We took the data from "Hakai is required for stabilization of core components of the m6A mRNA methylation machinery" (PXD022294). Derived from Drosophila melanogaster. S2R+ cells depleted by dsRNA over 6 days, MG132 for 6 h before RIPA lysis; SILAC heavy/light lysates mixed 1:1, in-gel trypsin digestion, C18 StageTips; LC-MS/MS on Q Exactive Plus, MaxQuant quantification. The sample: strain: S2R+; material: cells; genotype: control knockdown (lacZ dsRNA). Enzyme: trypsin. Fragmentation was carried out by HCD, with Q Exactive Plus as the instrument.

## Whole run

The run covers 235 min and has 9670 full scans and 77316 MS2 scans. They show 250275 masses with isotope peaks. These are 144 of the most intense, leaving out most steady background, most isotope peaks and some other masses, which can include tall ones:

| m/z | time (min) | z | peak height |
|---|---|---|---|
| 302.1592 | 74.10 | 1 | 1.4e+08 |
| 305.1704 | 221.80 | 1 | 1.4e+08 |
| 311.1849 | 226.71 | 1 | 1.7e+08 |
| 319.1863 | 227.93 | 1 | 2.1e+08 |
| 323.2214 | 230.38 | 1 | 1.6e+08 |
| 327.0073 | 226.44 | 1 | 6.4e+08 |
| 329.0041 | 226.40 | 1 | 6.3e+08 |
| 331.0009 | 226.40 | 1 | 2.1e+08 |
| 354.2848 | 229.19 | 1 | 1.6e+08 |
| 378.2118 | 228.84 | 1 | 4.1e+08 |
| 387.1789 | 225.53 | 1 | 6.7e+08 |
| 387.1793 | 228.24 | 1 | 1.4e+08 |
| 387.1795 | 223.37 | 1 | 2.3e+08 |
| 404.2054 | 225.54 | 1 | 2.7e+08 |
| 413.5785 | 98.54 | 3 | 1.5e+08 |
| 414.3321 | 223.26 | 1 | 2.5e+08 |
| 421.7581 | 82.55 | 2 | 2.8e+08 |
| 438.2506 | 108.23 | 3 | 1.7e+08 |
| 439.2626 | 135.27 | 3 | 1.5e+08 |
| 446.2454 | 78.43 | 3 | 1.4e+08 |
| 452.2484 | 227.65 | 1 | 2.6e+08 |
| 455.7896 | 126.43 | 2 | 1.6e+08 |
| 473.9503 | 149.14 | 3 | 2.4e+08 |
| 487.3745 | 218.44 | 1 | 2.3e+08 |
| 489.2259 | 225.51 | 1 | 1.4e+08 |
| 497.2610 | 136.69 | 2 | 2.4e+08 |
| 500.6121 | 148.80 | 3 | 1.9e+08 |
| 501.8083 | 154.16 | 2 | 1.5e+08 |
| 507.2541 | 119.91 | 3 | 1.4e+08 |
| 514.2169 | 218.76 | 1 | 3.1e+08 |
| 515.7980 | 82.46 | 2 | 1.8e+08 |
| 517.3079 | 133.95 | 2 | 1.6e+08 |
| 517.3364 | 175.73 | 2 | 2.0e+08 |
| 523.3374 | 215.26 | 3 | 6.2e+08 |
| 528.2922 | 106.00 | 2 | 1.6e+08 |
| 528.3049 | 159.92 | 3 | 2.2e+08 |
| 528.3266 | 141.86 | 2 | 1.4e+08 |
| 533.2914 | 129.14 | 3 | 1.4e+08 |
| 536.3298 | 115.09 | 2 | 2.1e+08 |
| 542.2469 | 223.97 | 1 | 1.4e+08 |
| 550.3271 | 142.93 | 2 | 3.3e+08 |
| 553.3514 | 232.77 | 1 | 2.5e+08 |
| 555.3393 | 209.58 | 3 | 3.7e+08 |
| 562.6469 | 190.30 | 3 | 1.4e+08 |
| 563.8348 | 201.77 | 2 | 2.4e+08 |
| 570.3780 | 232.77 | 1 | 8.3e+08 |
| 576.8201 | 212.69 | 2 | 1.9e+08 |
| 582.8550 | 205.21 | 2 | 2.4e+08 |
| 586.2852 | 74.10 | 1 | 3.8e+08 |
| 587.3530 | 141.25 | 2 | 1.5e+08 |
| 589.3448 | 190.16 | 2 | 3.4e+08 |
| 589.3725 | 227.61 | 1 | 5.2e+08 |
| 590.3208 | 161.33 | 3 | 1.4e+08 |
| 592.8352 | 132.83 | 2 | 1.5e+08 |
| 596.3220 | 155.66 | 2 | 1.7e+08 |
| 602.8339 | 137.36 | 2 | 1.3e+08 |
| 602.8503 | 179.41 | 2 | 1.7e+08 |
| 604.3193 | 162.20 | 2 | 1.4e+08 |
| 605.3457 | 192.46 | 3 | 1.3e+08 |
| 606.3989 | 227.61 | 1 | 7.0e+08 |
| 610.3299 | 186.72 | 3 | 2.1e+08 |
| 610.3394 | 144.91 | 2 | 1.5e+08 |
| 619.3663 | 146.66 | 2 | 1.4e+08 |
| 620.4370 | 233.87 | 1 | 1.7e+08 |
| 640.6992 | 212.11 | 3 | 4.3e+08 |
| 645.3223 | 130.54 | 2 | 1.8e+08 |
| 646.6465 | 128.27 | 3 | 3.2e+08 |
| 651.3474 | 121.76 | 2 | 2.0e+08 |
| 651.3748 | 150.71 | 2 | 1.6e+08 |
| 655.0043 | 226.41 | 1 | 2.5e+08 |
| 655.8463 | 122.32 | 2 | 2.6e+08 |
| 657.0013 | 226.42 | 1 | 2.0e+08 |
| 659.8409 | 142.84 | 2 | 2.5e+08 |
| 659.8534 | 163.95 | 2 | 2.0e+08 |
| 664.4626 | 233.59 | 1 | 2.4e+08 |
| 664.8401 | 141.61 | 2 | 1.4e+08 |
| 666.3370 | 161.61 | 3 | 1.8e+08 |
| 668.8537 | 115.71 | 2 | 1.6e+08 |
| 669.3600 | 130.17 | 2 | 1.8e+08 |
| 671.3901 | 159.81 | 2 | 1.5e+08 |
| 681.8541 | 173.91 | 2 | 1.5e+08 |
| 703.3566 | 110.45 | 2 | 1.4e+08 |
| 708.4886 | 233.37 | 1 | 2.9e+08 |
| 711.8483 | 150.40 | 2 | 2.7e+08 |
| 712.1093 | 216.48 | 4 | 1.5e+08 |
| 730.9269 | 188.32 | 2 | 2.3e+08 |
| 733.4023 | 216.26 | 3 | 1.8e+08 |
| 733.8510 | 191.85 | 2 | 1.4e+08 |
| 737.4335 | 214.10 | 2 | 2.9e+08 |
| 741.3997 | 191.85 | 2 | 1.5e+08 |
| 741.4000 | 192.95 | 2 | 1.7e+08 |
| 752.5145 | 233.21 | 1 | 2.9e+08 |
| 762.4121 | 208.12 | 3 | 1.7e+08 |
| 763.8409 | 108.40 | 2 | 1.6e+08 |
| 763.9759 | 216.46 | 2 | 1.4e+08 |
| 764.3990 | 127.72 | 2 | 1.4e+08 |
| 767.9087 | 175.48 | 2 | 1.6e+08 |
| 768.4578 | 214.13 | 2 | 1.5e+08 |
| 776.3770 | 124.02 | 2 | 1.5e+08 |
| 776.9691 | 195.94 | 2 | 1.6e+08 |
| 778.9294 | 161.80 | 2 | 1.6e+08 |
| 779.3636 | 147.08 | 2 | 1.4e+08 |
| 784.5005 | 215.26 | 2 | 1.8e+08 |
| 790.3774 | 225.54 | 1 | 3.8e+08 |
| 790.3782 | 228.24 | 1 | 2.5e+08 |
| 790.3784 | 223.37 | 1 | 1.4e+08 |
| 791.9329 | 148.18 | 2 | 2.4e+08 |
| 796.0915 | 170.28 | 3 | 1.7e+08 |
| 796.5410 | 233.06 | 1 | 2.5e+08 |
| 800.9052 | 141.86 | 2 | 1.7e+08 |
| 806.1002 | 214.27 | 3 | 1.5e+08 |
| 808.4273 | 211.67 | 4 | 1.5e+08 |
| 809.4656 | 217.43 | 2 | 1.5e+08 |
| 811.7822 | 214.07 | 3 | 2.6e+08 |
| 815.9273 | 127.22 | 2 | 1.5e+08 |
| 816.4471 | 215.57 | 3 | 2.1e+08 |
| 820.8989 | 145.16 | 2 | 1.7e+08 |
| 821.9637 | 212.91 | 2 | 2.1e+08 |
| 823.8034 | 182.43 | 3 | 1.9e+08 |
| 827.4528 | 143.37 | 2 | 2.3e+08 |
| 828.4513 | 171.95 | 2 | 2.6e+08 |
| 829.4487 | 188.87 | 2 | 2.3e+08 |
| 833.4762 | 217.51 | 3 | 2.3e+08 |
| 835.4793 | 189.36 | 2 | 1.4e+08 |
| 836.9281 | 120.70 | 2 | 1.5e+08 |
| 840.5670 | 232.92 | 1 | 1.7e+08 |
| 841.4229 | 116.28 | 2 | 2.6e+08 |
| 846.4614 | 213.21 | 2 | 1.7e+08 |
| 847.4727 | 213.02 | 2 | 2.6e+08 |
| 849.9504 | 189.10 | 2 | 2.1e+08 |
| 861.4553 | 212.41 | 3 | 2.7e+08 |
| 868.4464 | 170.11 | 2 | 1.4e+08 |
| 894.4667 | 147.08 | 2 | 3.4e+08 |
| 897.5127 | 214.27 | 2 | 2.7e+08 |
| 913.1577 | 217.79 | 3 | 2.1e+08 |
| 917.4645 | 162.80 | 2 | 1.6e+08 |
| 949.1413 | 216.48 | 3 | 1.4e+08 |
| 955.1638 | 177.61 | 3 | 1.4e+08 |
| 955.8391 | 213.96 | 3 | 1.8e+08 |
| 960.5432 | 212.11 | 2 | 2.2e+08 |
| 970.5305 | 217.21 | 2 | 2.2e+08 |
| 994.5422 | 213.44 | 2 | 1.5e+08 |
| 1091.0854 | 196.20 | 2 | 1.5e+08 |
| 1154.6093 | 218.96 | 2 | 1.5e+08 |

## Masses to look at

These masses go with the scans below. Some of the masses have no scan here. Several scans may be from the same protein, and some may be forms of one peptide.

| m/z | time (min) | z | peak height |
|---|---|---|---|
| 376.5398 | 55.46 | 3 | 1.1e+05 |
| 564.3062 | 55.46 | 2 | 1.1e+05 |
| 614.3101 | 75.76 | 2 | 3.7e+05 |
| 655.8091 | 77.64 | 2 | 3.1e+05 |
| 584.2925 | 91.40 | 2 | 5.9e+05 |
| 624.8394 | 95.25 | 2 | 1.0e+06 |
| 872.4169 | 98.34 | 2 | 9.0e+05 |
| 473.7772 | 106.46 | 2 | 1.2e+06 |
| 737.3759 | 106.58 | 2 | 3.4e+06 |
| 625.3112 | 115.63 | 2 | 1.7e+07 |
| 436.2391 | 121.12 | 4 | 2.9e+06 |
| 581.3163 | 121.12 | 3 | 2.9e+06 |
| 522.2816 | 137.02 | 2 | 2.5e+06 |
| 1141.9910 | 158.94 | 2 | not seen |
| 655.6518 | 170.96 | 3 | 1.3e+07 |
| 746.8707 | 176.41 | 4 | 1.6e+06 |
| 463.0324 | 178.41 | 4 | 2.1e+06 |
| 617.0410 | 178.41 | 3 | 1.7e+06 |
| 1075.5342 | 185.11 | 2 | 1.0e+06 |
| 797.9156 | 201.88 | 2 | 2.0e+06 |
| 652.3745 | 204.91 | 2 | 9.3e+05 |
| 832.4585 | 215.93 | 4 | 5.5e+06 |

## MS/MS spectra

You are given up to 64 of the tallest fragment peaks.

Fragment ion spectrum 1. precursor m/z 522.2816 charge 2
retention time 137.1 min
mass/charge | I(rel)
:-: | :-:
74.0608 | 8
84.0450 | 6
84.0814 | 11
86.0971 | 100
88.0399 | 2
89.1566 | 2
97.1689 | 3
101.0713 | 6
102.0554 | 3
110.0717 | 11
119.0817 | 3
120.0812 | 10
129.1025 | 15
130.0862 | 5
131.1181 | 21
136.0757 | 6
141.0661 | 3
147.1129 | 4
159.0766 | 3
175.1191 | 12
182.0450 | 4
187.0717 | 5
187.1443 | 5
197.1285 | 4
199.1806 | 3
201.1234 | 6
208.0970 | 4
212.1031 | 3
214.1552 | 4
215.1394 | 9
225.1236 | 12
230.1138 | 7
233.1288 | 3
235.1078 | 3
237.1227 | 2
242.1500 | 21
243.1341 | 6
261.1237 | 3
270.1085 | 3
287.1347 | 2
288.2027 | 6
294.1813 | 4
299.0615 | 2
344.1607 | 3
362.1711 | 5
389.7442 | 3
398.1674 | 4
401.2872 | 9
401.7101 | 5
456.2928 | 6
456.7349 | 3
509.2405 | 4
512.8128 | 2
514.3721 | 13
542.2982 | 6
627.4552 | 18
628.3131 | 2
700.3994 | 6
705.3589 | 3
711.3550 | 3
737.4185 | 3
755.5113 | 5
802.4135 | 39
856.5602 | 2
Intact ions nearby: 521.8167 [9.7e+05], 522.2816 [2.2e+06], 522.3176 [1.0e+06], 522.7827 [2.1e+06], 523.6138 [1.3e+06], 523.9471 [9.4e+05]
Peptide call: IQPYTFFK [high, 98%]
Source protein: Toll-like receptor Tollo (Tollo, Q9V477)
Ions assigned: 74.0608 [imm(T)], 84.0450 [imm(Q-NH3)], 84.0814 [imm(K-NH3)], 86.0971 [imm(L/I)], 101.0713 [imm(Q)], 120.0812 [imm(F)], 129.1025 [y1-H2O], 130.0862 [y1-NH3], 136.0757 [imm(Y)], 147.1129 [y1], 214.1552 [a2], 225.1236 [b2-NH3], 233.1288 [internal PY-CO], 242.1500 [b2], 261.1237 [internal PY], 294.1813 [y2], 344.1607 [internal PYT-H2O], 362.1711 [internal PYT], 401.7101 [y6^2+], 456.7349 [y7-H2O^2+], 509.2405 [internal PYTF], 542.2982 [y4], 705.3589 [y5], 802.4135 [y6]

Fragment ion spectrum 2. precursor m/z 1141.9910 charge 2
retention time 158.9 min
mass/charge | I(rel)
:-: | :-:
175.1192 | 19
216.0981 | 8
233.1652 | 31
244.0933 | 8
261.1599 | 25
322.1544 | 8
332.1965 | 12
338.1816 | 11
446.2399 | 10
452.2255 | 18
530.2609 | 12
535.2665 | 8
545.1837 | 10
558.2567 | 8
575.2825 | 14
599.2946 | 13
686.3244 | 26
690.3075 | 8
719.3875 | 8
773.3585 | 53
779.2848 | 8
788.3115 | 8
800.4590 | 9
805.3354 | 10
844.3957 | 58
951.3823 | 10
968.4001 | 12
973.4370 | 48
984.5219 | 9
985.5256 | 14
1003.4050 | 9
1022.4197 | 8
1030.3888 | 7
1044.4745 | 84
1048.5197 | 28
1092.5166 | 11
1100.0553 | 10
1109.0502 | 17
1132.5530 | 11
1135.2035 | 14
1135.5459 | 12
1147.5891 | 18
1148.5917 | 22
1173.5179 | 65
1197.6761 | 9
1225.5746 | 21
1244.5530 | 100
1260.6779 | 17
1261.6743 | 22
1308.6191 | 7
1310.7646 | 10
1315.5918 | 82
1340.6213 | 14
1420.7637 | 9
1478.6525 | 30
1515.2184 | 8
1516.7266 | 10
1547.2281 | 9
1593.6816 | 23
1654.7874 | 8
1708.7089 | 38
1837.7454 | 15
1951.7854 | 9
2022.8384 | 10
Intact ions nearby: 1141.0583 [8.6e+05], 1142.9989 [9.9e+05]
Peptide call: FLANEDDYAAEAEASSFNYR [high, 99%]
Source protein: glutamyl aminopeptidase (CG32473-RC, C7LAE2)
Ions assigned: 175.1192 [y1], 216.0981 [internal NE-CO], 233.1652 [a2], 244.0933 [internal NE], 261.1599 [b2], 332.1965 [b3], 338.1816 [y2], 446.2399 [b4], 452.2255 [y3], 558.2567 [b5-NH3], 575.2825 [b5], 599.2946 [y4], 686.3244 [y5], 690.3075 [b6], 773.3585 [y6], 788.3115 [b7-NH3], 805.3354 [b7], 844.3957 [y7], 968.4001 [b8], 973.4370 [y8], 1003.4050 [y18-NH3^2+], 1022.4197 [b9-NH3], 1044.4745 [y9], 1173.5179 [y10], 1244.5530 [y11], 1315.5918 [y12], 1478.6525 [y13], 1593.6816 [y14], 1708.7089 [y15], 1837.7454 [y16], 1951.7854 [y17], 2022.8384 [y18]

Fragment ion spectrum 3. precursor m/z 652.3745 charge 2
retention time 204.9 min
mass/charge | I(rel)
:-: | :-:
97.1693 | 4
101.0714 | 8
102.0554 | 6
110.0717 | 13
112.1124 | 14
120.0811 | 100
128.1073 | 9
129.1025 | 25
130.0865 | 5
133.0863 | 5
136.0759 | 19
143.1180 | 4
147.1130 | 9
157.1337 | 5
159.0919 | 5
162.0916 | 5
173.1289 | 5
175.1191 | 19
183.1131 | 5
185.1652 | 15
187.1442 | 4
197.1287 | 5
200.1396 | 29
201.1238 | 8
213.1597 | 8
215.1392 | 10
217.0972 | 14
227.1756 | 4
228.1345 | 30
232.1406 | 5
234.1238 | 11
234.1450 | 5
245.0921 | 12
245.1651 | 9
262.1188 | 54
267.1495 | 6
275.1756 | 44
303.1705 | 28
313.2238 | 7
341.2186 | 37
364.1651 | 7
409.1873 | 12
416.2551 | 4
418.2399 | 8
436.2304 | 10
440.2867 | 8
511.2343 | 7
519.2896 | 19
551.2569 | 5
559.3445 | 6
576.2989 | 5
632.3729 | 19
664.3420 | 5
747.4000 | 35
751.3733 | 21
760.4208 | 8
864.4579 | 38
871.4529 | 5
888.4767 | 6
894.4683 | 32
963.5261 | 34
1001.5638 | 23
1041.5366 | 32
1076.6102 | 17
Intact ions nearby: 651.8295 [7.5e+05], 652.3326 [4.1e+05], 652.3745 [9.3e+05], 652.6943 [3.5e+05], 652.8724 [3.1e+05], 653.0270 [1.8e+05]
Peptide call: NLLVLSLDFNR [high, 99%]
Source protein: Toll-like receptor Tollo (Tollo, Q9V477)
Ions assigned: 120.0811 [imm(F)], 175.1191 [y1], 200.1396 [a2], 228.1345 [b2], 313.2238 [a3], 341.2186 [b3], 436.2304 [y3], 440.2867 [b4], 551.2569 [y4], 664.3420 [y5], 751.3733 [y6], 864.4579 [y7], 963.5261 [y8], 1076.6102 [y9]
Another precursor seems to contribute: FNFFDITSVGR (2+, m/z 651.83): 232.1406 [y2], 262.1188 [b2], 409.1873 [b3], 418.2399 [y4], 519.2896 [y5], 632.3729 [y6], 747.4000 [y7], 894.4683 [y8], 1041.5366 [y9]

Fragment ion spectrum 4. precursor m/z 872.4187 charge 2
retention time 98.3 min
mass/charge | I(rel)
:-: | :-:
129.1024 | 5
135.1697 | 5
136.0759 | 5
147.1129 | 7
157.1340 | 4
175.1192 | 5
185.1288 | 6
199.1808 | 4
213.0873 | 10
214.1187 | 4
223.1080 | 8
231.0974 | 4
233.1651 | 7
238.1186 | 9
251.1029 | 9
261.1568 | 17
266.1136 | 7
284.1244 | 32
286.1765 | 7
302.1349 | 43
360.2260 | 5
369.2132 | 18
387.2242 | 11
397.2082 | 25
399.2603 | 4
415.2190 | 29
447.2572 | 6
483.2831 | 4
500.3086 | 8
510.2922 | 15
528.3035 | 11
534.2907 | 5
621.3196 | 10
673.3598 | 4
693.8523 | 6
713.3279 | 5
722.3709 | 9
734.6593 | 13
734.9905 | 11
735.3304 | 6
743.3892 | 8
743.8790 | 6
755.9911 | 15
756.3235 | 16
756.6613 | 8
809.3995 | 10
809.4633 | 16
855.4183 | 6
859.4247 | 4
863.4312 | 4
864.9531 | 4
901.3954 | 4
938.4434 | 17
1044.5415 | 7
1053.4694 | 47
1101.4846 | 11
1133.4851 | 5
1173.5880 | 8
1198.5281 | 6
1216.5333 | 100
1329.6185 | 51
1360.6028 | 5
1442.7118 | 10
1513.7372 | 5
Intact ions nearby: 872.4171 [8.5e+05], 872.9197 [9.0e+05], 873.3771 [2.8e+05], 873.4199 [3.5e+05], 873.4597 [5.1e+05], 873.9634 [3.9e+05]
Peptide call: ETALLYDESTSSSVNK [high, 99%]
Source protein: glutamyl aminopeptidase (CG32473-RC, C7LAE2)
Ions assigned: 129.1024 [y1-H2O], 136.0759 [imm(Y)], 147.1129 [y1], 157.1340 [internal AL-CO], 185.1288 [internal AL], 213.0873 [b2-H2O], 214.1187 [internal VN], 231.0974 [b2], 261.1568 [y2], 284.1244 [b3-H2O], 286.1765 [internal TAL], 302.1349 [b3], 360.2260 [y3], 387.2242 [a4], 397.2082 [b4-H2O], 399.2603 [internal TALL], 415.2190 [b4], 447.2572 [y4], 500.3086 [a5], 510.2922 [b5-H2O], 528.3035 [b5], 534.2907 [y5], 621.3196 [y6], 673.3598 [b6-H2O], 722.3709 [y7], 809.3995 [y8], 938.4434 [y9], 1053.4694 [y10], 1198.5281 [y11-H2O], 1216.5333 [y11], 1329.6185 [y12], 1442.7118 [y13], 1513.7372 [y14]

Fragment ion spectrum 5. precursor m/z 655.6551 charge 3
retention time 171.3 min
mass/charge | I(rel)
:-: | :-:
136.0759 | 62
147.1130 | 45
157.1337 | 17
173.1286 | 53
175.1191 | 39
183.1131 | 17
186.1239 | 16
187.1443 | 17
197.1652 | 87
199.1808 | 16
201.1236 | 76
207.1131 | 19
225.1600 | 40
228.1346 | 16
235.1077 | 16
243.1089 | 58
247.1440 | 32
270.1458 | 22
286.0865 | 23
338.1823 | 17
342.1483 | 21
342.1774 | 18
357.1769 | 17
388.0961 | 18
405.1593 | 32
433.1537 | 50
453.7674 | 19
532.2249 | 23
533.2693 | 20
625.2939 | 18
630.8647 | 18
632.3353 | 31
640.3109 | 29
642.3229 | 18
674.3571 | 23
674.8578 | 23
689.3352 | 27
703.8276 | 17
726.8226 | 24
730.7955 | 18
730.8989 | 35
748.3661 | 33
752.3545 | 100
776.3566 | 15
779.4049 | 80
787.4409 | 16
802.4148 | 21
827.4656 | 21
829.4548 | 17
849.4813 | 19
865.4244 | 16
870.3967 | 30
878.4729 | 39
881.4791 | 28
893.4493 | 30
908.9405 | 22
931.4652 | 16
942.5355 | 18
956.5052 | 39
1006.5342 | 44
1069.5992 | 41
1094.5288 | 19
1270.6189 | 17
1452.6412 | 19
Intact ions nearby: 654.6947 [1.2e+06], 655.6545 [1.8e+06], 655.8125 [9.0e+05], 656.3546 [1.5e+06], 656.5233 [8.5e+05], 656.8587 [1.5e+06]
Peptide call: FSTETKLEEMQQFFAK as its M+1 isotope [low, 50%]
Source protein: glutamyl aminopeptidase (CG32473-RC, C7LAE2), if the peptide is right
Ions assigned: 147.1130 [y1], 183.1131 [y3^2+], 201.1236 [y2-NH3], 207.1131 [a2], 235.1077 [b2], 865.4244 [y14^2+], 908.9405 [y15^2+], 1270.6189 [y10]

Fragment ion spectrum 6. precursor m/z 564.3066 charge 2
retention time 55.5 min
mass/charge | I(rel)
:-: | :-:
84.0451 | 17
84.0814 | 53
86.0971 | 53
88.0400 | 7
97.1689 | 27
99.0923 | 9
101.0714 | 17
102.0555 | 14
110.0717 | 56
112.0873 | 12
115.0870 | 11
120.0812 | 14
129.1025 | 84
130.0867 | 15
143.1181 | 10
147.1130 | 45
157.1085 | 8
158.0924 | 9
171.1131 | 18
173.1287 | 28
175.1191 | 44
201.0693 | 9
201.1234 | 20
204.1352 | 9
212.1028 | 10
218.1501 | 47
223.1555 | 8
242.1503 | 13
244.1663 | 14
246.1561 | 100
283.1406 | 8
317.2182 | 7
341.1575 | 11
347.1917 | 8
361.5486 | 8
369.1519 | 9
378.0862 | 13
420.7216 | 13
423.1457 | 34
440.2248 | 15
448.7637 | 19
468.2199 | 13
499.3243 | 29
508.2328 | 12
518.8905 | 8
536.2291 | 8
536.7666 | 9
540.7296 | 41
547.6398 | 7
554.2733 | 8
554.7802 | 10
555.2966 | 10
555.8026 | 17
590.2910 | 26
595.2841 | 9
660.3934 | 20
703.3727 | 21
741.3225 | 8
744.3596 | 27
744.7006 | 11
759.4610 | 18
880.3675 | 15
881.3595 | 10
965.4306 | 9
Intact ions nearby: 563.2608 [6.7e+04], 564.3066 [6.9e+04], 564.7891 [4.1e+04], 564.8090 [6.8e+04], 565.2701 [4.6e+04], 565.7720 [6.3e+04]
Peptide call: GSSHVSLIEAK [fairly high, 90%]
Source protein: Toll-like receptor Tollo (Tollo, Q9V477)
Ions assigned: 84.0451 [imm(E-H2O)], 84.0814 [imm(K-NH3)], 86.0971 [imm(L/I)], 102.0555 [imm(E)], 110.0717 [imm(H)], 129.1025 [y1-H2O], 130.0867 [y1-NH3], 147.1130 [y1], 201.1234 [y2-NH3], 218.1501 [y2], 341.1575 [a4], 347.1917 [y3], 369.1519 [b4], 440.2248 [a5], 448.7637 [y8^2+], 468.2199 [b5], 555.2966 [prec-H2O^2+], 660.3934 [y6], 759.4610 [y7]

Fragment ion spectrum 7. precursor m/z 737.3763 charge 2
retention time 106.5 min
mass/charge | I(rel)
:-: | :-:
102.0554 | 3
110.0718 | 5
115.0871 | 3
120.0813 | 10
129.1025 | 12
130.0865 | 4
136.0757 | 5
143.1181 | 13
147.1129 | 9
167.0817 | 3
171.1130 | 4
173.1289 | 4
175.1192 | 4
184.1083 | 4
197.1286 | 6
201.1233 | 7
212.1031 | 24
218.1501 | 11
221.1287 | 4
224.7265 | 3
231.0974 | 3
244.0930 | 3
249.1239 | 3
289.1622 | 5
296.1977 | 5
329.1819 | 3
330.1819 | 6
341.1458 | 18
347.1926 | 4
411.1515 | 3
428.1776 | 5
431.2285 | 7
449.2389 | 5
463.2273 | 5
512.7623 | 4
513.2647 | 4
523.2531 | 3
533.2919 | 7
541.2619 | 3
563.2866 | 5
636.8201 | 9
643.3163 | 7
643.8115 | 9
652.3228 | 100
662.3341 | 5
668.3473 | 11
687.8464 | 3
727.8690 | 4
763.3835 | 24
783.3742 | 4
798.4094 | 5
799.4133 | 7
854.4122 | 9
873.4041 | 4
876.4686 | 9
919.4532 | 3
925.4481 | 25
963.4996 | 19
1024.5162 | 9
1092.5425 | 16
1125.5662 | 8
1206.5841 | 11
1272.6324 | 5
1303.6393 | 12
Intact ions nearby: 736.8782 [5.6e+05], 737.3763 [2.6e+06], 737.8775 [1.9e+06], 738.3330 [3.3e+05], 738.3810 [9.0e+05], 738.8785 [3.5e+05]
Peptide call: VTFTVAADHLENR as its M+1 isotope [high, 99%]
Source protein: glutamyl aminopeptidase (CG32473-RC, C7LAE2)
Ions assigned: 102.0554 [imm(E)], 110.0718 [imm(H)], 120.0813 [imm(F)], 173.1289 [a2], 175.1192 [y1], 201.1233 [b2], 289.1622 [y2], 330.1819 [b3-H2O], 431.2285 [b4-H2O], 449.2389 [b4], 463.2273 [y8^2+], 512.7623 [y9^2+], 513.2647 [y9^2+ 13C], 563.2866 [y10^2+], 636.8201 [y11^2+], 668.3473 [y5], 727.8690 [prec-H2O^2+], 783.3742 [y6], 854.4122 [y7], 925.4481 [y8], 1024.5162 [y9], 1125.5662 [y10], 1272.6324 [y11]

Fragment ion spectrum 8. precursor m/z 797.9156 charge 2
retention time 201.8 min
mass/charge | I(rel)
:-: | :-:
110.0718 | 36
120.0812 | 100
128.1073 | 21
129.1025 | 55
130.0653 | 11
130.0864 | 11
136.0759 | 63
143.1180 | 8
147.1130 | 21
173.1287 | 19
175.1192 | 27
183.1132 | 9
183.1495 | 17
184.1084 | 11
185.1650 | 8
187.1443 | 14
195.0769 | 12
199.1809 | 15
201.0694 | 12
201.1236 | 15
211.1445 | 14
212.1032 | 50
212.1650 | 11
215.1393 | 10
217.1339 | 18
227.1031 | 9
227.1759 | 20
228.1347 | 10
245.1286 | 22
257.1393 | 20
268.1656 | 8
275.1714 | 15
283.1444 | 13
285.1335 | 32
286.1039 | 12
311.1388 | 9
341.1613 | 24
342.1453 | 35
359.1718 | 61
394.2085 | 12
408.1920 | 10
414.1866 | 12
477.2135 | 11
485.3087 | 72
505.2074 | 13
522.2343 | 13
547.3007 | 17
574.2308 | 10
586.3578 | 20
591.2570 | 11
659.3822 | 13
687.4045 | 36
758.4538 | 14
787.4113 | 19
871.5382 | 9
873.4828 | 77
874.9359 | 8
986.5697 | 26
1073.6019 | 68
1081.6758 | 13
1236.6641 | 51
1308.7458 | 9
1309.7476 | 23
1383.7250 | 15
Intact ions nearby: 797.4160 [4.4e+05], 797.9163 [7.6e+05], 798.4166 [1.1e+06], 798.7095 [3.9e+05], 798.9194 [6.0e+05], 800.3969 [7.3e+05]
Peptide call: NPFYSIWTTPLGAK [high, 99%]
Source protein: Protein wntless (wls, Q95ST2)
Ions assigned: 120.0812 [imm(F)], 129.1025 [y1-H2O], 130.0864 [y1-NH3], 136.0759 [imm(Y)], 147.1130 [y1], 183.1495 [internal PL-CO], 184.1084 [a2], 195.0769 [b2-NH3], 201.1236 [y2-NH3], 211.1445 [internal PL], 212.1032 [b2], 217.1339 [internal PF-CO], 245.1286 [internal PF], 268.1656 [internal PLG], 275.1714 [y3], 283.1444 [internal FY-CO], 311.1388 [internal FY], 341.1613 [b3-H2O], 342.1453 [b3-NH3], 359.1718 [b3], 408.1920 [internal PFY], 485.3087 [y5], 505.2074 [b4-NH3], 522.2343 [b4], 586.3578 [y6], 591.2570 [b5-H2O], 687.4045 [y7], 873.4828 [y8], 986.5697 [y9], 1073.6019 [y10], 1236.6641 [y11], 1383.7250 [y12]

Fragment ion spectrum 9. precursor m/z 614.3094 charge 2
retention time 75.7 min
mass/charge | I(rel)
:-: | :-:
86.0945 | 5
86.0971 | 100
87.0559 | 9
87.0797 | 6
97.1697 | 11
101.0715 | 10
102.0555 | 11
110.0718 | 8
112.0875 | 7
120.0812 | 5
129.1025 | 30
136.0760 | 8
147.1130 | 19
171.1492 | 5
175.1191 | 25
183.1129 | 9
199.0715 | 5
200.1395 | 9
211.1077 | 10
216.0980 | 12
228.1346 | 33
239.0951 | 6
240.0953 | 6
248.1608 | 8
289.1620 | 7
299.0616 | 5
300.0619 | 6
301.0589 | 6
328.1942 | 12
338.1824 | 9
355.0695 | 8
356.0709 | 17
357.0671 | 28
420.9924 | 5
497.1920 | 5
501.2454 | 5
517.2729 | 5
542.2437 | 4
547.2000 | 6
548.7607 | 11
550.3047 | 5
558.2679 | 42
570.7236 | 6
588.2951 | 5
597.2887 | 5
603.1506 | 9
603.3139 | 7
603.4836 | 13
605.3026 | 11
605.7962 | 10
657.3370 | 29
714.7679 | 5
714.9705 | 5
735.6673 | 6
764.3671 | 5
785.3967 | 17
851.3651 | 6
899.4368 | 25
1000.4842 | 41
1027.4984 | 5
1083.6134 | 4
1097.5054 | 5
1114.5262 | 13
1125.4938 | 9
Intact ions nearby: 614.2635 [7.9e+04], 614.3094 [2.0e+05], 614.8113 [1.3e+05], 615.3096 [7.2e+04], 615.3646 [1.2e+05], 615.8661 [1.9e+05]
Peptide call: INTNQVGYYR [high, 99%]
Source protein: glutamyl aminopeptidase (CG32473-RC, C7LAE2)
Ions assigned: 86.0971 [imm(L/I)], 87.0559 [imm(N)], 101.0715 [imm(Q)], 112.0875 [imm(R-NH3)], 136.0760 [imm(Y)], 175.1191 [y1], 200.1395 [a2], 211.1077 [b2-NH3], 216.0980 [internal NT], 228.1346 [b2], 338.1824 [y2], 501.2454 [y3], 548.7607 [y9-H2O^2+], 558.2679 [y4], 605.3026 [prec-H2O^2+], 605.7962 [prec-NH3^2+], 657.3370 [y5], 785.3967 [y6], 899.4368 [y7], 1000.4842 [y8], 1097.5054 [y9-NH3], 1114.5262 [y9]

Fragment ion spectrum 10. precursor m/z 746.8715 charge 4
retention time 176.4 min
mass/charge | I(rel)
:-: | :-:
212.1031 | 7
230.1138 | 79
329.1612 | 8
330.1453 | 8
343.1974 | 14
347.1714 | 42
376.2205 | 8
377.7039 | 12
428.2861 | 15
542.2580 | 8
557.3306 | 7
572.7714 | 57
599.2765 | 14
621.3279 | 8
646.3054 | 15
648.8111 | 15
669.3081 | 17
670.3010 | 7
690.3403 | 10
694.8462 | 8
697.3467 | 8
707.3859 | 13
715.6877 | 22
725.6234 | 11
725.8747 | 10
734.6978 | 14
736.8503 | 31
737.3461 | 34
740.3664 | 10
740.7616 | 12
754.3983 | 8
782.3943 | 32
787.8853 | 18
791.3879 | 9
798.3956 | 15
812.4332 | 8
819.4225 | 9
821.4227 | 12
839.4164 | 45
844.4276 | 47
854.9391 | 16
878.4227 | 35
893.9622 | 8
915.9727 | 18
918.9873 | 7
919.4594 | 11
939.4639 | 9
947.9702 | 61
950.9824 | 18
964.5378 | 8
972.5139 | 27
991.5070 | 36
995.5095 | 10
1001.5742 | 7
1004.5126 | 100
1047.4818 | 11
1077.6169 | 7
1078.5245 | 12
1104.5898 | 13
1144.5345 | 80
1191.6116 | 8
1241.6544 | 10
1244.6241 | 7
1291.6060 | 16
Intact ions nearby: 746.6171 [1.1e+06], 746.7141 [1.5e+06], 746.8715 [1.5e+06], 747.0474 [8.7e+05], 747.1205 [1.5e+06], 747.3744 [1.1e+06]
Peptide call: SIISTKFEPTYARQAFPC[Nethylmaleimide]FDEPALK [fairly high, 90%]
Source protein: glutamyl aminopeptidase (CG32473-RC, C7LAE2)
Ions assigned: 347.1714 [internal QAF], 428.2861 [y4], 557.3306 [y5], 572.7714 [y9^2+], 646.3054 [y10^2+], 736.8503 [y12-H2O^2+], 737.3461 [y12-NH3^2+], 819.4225 [y7], 1047.4818 [y8], 1104.5898 [b10], 1144.5345 [y9], 1291.6060 [y10]

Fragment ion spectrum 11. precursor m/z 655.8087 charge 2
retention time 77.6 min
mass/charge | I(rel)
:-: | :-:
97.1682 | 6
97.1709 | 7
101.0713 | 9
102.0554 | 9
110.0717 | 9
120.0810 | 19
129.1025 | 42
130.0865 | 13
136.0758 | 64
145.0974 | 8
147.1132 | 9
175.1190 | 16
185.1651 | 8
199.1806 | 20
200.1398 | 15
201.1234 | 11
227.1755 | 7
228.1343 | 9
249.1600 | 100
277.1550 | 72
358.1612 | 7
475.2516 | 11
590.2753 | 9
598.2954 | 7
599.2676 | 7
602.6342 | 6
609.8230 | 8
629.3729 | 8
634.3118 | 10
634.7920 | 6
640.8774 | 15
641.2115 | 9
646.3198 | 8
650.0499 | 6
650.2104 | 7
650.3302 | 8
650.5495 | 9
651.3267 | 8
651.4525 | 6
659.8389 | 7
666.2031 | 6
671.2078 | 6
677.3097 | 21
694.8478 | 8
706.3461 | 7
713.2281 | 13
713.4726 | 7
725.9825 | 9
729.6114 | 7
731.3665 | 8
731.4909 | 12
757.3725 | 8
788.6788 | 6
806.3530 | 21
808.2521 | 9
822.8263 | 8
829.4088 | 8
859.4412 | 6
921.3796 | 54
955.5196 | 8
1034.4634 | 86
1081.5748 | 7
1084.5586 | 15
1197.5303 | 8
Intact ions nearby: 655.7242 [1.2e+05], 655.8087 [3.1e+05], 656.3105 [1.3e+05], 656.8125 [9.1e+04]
Peptide call: LYLDESDAQEK [high, 99%]
Source protein: glutamyl aminopeptidase (CG32473-RC, C7LAE2)
Ions assigned: 101.0713 [imm(Q)], 102.0554 [imm(E)], 129.1025 [y1-H2O], 130.0865 [y1-NH3], 136.0758 [imm(Y)], 147.1132 [y1], 249.1600 [a2], 277.1550 [b2], 358.1612 [internal LDE], 475.2516 [y4], 590.2753 [y5], 599.2676 [y10^2+], 634.3118 [b5], 677.3097 [y6], 806.3530 [y7], 921.3796 [y8], 1034.4634 [y9], 1197.5303 [y10]

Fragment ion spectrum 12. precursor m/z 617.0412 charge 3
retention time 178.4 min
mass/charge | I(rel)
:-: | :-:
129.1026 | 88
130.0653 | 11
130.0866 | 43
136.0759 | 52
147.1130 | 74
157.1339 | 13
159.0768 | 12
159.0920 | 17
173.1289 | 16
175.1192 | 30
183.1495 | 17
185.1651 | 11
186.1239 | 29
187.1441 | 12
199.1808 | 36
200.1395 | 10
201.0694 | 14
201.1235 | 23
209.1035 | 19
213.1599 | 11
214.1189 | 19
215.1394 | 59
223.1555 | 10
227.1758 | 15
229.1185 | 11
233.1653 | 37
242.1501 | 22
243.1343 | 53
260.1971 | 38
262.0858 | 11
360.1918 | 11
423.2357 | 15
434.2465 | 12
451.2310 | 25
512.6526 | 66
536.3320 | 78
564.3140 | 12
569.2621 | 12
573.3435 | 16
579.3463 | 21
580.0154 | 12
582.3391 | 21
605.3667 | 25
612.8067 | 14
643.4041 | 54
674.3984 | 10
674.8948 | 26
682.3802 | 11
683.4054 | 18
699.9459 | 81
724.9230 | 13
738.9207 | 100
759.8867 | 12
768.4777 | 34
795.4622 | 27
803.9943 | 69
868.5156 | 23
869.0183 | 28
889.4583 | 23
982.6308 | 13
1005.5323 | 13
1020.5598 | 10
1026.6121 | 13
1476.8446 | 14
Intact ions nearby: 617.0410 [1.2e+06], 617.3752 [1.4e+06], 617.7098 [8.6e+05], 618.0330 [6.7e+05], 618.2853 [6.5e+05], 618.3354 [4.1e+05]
Peptide call: LEAHIFRPLASLQILK [high, 99%]
Source protein: Toll-like receptor Tollo (Tollo, Q9V477)
Ions assigned: 129.1026 [y1-H2O], 130.0866 [y1-NH3], 147.1130 [y1], 159.0768 [internal AS], 173.1289 [internal SL-CO], 187.1441 [y3^2+], 199.1808 [internal IL-CO], 201.1235 [internal SL], 209.1035 [internal AH], 215.1394 [a2], 227.1758 [internal IL], 242.1501 [internal LQ], 243.1343 [b2], 260.1971 [y2], 423.2357 [a4], 434.2465 [b7^2+], 451.2310 [b4], 512.6526 [y13^3+], 536.3320 [y14^3+], 564.3140 [b5], 579.3463 [y15^3+], 643.4041 [y11^2+], 674.8948 [b12^2+], 699.9459 [y12^2+], 738.9207 [b13^2+], 768.4777 [y13^2+], 795.4622 [b14^2+], 803.9943 [y14^2+], 868.5156 [y15^2+], 869.0183 [y15^2+ 13C], 982.6308 [y9], 1476.8446 [b13]

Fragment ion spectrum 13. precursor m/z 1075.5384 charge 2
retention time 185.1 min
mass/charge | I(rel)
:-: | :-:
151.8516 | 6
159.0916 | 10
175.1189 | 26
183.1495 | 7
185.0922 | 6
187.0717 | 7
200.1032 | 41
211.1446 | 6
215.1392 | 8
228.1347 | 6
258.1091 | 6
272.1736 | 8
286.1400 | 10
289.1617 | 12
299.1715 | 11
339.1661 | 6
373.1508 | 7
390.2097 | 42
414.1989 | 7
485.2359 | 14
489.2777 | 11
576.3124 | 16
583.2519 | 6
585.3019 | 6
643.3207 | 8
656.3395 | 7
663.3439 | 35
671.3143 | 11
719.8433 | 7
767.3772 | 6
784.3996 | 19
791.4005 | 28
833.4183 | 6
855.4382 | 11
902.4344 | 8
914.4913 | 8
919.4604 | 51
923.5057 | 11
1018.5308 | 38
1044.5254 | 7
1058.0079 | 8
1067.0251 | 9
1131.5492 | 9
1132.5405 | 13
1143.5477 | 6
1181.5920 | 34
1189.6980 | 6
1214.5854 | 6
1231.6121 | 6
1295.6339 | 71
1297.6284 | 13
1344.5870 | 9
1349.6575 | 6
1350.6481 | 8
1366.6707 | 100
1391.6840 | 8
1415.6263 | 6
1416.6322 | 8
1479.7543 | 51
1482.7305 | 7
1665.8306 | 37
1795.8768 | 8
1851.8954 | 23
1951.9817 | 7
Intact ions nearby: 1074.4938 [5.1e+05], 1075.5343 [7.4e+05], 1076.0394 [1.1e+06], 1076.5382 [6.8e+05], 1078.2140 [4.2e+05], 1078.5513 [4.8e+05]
Peptide call: AQVGEWLANYVQQSSVTNR [high, 99%]
Source protein: glutamyl aminopeptidase (CG32473-RC, C7LAE2)
Ions assigned: 159.0916 [imm(W)], 175.1189 [y1], 187.0717 [internal GE], 200.1032 [b2], 228.1347 [internal QV], 286.1400 [internal VGE], 289.1617 [y2], 299.1715 [b3], 339.1661 [b4-NH3], 373.1508 [internal GEW], 390.2097 [y3], 414.1989 [internal QVGE], 485.2359 [b5], 489.2777 [y4], 576.3124 [y5], 643.3207 [a6], 663.3439 [y6], 671.3143 [b6], 767.3772 [b7-NH3], 784.3996 [b7], 791.4005 [y7], 833.4183 [y14^2+], 855.4382 [b8], 902.4344 [y8-NH3], 919.4604 [y8], 1018.5308 [y9], 1067.0251 [prec-NH3^2+], 1132.5405 [b10], 1181.5920 [y10], 1214.5854 [b11-NH3], 1231.6121 [b11], 1295.6339 [y11], 1366.6707 [y12], 1479.7543 [y13], 1665.8306 [y14], 1851.8954 [y16]

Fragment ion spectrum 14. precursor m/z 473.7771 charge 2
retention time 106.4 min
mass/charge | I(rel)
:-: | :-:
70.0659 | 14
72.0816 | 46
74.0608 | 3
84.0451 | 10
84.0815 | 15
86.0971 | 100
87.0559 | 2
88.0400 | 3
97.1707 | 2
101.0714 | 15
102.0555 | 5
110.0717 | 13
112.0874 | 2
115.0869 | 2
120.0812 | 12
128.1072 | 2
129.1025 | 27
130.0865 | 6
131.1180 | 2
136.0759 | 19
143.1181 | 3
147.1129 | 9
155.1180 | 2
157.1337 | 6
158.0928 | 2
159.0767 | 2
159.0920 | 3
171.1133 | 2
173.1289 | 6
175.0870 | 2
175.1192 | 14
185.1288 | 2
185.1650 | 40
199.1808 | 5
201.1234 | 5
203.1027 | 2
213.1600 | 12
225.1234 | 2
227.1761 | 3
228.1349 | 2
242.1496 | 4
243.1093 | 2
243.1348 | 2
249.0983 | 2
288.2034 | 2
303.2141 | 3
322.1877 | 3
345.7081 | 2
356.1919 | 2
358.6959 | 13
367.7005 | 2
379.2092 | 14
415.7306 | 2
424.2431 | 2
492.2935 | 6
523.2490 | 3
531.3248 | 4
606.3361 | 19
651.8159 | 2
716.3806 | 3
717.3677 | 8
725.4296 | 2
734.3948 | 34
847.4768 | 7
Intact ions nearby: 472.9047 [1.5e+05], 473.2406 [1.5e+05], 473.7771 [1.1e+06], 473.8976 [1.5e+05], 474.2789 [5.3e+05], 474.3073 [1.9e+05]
Peptide call: VLQNLGFR [high, 99%]
Source protein: glutamyl aminopeptidase (CG32473-RC, C7LAE2)
Ions assigned: 72.0816 [imm(V)], 84.0451 [imm(Q-NH3)], 86.0971 [imm(L/I)], 87.0559 [imm(N)], 101.0714 [imm(Q)], 112.0874 [imm(R-NH3)], 120.0812 [imm(F)], 143.1181 [internal LG-CO], 158.0928 [y1-NH3], 171.1133 [internal LG], 175.1192 [y1], 185.1650 [a2], 213.1600 [b2], 228.1349 [internal NL], 242.1496 [internal LQ], 243.1093 [internal QN], 322.1877 [y2], 356.1919 [internal LQN], 367.7005 [y6^2+], 379.2092 [y3], 415.7306 [y7-NH3^2+], 424.2431 [y7^2+], 492.2935 [y4], 606.3361 [y5], 717.3677 [y6-NH3], 734.3948 [y6], 847.4768 [y7]

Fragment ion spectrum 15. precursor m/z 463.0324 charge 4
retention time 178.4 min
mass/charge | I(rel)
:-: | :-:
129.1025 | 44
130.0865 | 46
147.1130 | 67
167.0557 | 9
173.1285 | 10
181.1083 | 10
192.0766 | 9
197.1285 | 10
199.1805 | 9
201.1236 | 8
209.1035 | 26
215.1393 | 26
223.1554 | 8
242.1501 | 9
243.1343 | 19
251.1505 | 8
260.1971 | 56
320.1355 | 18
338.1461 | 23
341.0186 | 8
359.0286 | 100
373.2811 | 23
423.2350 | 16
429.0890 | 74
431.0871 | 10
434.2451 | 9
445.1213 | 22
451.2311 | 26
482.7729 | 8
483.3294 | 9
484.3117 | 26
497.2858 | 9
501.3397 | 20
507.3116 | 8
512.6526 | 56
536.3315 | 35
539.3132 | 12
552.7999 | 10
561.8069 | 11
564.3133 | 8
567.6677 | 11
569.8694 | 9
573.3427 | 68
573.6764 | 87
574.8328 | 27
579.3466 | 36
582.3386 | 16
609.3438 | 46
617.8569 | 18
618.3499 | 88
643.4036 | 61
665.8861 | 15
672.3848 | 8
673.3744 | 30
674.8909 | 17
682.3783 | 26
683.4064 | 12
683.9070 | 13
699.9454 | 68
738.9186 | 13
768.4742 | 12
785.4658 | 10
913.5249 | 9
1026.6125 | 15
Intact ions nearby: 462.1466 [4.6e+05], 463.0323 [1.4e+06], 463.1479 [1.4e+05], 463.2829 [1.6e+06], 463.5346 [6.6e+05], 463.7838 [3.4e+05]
The same neutral mass as scan 12, at another charge and at about the same time. Shared peaks include scan 12's y1, y2, y11^2+, y12^2+, y13^2+, y13^3+, y14^3+ and y15^3+.
Peptide call: LEAHIFRPLASLQILK [high, 99%]
Source protein: Toll-like receptor Tollo (Tollo, Q9V477)
Ions assigned: 129.1025 [y1-H2O], 130.0865 [y1-NH3], 147.1130 [y1], 173.1285 [internal SL-CO], 181.1083 [internal AH-CO], 201.1236 [internal SL], 209.1035 [internal AH], 215.1393 [a2], 223.1554 [internal HI-CO], 242.1501 [internal LQ], 243.1343 [b2], 251.1505 [internal HI], 260.1971 [y2], 320.1355 [internal EAH-H2O], 338.1461 [internal EAH], 373.2811 [y3], 423.2350 [a4], 434.2451 [b7^2+], 451.2311 [b4], 482.7729 [b8^2+], 483.3294 [y4-H2O], 484.3117 [y4-NH3], 501.3397 [y4], 512.6526 [y13^3+], 536.3315 [y14^3+], 539.3132 [b9^2+], 564.3133 [b5], 569.8694 [y10^2+], 574.8328 [b10^2+], 579.3466 [y15^3+], 609.3438 [b11-H2O^2+], 618.3499 [b11^2+], 643.4036 [y11^2+], 665.8861 [b12-H2O^2+], 674.8909 [b12^2+], 699.9454 [y12^2+], 738.9186 [b13^2+], 768.4742 [y13^2+]

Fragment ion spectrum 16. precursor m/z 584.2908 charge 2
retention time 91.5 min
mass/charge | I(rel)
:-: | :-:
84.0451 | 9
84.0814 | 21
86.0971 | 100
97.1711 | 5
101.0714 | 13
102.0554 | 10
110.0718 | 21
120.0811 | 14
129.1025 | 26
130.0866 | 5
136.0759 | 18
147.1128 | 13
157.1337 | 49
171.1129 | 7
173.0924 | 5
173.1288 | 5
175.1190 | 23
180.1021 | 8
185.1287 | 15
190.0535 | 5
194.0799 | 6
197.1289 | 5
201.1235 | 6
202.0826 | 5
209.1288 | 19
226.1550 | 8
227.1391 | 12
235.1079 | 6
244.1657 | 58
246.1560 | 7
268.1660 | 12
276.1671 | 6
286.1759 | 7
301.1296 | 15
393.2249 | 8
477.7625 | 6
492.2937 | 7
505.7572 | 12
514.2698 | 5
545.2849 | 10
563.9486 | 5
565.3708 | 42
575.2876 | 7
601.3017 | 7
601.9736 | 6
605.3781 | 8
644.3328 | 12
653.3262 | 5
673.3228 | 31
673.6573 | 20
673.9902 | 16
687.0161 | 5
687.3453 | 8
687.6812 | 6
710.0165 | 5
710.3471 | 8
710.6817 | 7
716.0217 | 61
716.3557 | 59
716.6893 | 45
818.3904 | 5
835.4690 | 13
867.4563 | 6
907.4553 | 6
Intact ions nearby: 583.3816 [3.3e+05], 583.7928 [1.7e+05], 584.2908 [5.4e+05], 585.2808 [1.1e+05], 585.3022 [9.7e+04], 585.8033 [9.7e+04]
Peptide call: not identified

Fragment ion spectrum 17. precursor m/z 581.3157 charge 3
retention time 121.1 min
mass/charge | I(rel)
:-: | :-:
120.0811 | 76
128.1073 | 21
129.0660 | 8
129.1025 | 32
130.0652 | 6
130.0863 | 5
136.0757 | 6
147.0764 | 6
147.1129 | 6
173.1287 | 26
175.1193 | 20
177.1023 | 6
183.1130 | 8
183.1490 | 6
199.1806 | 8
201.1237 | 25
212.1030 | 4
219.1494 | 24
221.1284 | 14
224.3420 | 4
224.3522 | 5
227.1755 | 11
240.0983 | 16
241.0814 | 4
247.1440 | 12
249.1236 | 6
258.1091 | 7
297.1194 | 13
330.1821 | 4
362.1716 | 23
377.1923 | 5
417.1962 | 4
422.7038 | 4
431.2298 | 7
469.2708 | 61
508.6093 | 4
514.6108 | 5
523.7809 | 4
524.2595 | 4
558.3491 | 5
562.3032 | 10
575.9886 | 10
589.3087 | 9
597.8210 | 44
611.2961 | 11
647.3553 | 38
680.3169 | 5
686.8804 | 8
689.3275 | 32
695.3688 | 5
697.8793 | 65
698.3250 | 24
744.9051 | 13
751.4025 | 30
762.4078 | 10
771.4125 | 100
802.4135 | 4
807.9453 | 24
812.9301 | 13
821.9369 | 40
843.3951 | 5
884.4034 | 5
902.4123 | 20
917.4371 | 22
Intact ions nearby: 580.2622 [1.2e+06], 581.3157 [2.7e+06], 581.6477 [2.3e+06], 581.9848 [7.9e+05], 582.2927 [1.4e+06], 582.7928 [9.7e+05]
Peptide call: VTFTVAADHLENRLR [high, 99%]
Source protein: glutamyl aminopeptidase (CG32473-RC, C7LAE2)
Ions assigned: 120.0811 [imm(F)], 173.1287 [a2], 175.1193 [y1], 183.1130 [b2-H2O], 201.1237 [b2], 221.1284 [internal TF-CO], 249.1236 [internal TF], 258.1091 [internal AAD], 330.1821 [b3-H2O], 431.2298 [b4-H2O], 469.2708 [y7^2+], 514.6108 [y13^3+], 558.3491 [y4], 562.3032 [y9^2+], 589.3087 [y10-NH3^2+], 597.8210 [y10^2+], 647.3553 [y11^2+], 697.8793 [y12^2+], 762.4078 [y13-H2O^2+], 771.4125 [y13^2+], 812.9301 [y14-H2O^2+], 821.9369 [y14^2+]
Another precursor seems to contribute: FVDLPGAEMGK (2+, m/z 582.29): 147.1129 [y1], 247.1440 [b2], 362.1716 [b3], 689.3275 [y7], 802.4135 [y8], 917.4371 [y9]

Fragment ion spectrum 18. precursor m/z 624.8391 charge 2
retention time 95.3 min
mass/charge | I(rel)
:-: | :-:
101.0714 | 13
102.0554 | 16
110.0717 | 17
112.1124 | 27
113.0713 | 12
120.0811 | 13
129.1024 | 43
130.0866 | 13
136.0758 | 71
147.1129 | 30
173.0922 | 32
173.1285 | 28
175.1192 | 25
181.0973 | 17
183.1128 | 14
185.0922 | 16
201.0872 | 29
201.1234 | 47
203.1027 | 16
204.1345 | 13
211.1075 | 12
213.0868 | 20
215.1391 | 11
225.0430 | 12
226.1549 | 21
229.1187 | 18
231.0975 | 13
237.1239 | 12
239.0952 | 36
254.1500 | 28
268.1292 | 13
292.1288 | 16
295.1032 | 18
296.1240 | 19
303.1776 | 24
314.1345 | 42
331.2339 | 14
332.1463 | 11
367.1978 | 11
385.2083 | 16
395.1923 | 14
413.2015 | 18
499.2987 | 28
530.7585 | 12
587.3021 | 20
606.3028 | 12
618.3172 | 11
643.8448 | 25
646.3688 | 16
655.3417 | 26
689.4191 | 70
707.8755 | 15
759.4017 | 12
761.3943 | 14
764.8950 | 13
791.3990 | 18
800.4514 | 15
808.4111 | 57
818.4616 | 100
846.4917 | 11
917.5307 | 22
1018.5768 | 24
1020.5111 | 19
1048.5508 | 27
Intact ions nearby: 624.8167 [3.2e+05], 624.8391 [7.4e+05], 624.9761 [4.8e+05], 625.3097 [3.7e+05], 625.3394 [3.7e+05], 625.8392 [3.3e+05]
Peptide call: ETTVEGTSIALK [high, 99%]
Source protein: glutamyl aminopeptidase (CG32473-RC, C7LAE2)
Ions assigned: 102.0554 [a1], 129.1024 [y1-H2O], 130.0866 [y1-NH3], 147.1129 [y1], 203.1027 [a2], 213.0868 [b2-H2O], 231.0975 [b2], 314.1345 [b3-H2O], 331.2339 [y3], 332.1463 [b3], 413.2015 [b4-H2O], 689.4191 [y7], 800.4514 [y8-H2O], 818.4616 [y8], 917.5307 [y9], 1018.5768 [y10]
Another precursor seems to contribute: EVTGTDFPVAGR (2+, m/z 624.81): 175.1192 [y1], 229.1187 [b2], 303.1776 [y3], 499.2987 [y5], 646.3688 [y6], 761.3943 [y7], 1020.5111 [y10]

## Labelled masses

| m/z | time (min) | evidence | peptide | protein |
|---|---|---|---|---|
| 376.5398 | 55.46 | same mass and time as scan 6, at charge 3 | GSSHVSLIEAK | Tollo |
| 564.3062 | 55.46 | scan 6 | GSSHVSLIEAK | Tollo |
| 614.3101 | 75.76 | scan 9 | INTNQVGYYR | glutamyl aminopeptidase (C7LAE2) |
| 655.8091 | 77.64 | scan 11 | LYLDESDAQEK | glutamyl aminopeptidase (C7LAE2) |
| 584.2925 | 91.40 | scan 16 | no label | - |
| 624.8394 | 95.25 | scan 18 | ETTVEGTSIALK | glutamyl aminopeptidase (C7LAE2) |
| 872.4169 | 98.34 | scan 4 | ETALLYDESTSSSVNK | glutamyl aminopeptidase (C7LAE2) |
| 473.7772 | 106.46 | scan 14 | VLQNLGFR | glutamyl aminopeptidase (C7LAE2) |
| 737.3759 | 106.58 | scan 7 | VTFTVAADHLENR as its M+1 isotope | glutamyl aminopeptidase (C7LAE2) |
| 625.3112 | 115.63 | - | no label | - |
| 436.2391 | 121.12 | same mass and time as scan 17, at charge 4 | VTFTVAADHLENRLR | glutamyl aminopeptidase (C7LAE2) |
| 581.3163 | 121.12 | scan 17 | VTFTVAADHLENRLR | glutamyl aminopeptidase (C7LAE2) |
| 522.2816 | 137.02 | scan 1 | IQPYTFFK | Tollo |
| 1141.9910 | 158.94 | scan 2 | FLANEDDYAAEAEASSFNYR | glutamyl aminopeptidase (C7LAE2) |
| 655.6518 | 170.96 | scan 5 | FSTETKLEEMQQFFAK as its M+1 isotope (uncertain) | glutamyl aminopeptidase (C7LAE2), if the peptide is right |
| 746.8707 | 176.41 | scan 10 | SIISTKFEPTYARQAFPC[Nethylmaleimide]FDEPALK | glutamyl aminopeptidase (C7LAE2) |
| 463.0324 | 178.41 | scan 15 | LEAHIFRPLASLQILK | Tollo |
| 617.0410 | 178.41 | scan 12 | LEAHIFRPLASLQILK | Tollo |
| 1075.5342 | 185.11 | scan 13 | AQVGEWLANYVQQSSVTNR | glutamyl aminopeptidase (C7LAE2) |
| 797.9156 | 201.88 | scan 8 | NPFYSIWTTPLGAK | wls |
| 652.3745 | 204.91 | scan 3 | NLLVLSLDFNR | Tollo |
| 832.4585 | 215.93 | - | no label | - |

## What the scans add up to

- Scans 1, 3, 6, 12 and 15: 4 peptides of Toll-like receptor Tollo (Tollo, Q9V477). These scans cover residues 347-362, 405-415, 630-637 and 717-727 of its 1346 residues.
- Scans 2, 4, 7, 9, 10, 11, 13, 14, 17 and 18: 10 peptides of glutamyl aminopeptidase (CG32473-RC, C7LAE2). These scans cover residues 136-143, 269-293, 352-363, 424-439, 620-639, 679-688, 790-804, 866-876 and 1005-1023 of its 1025 residues. Scan 5 may belong here too.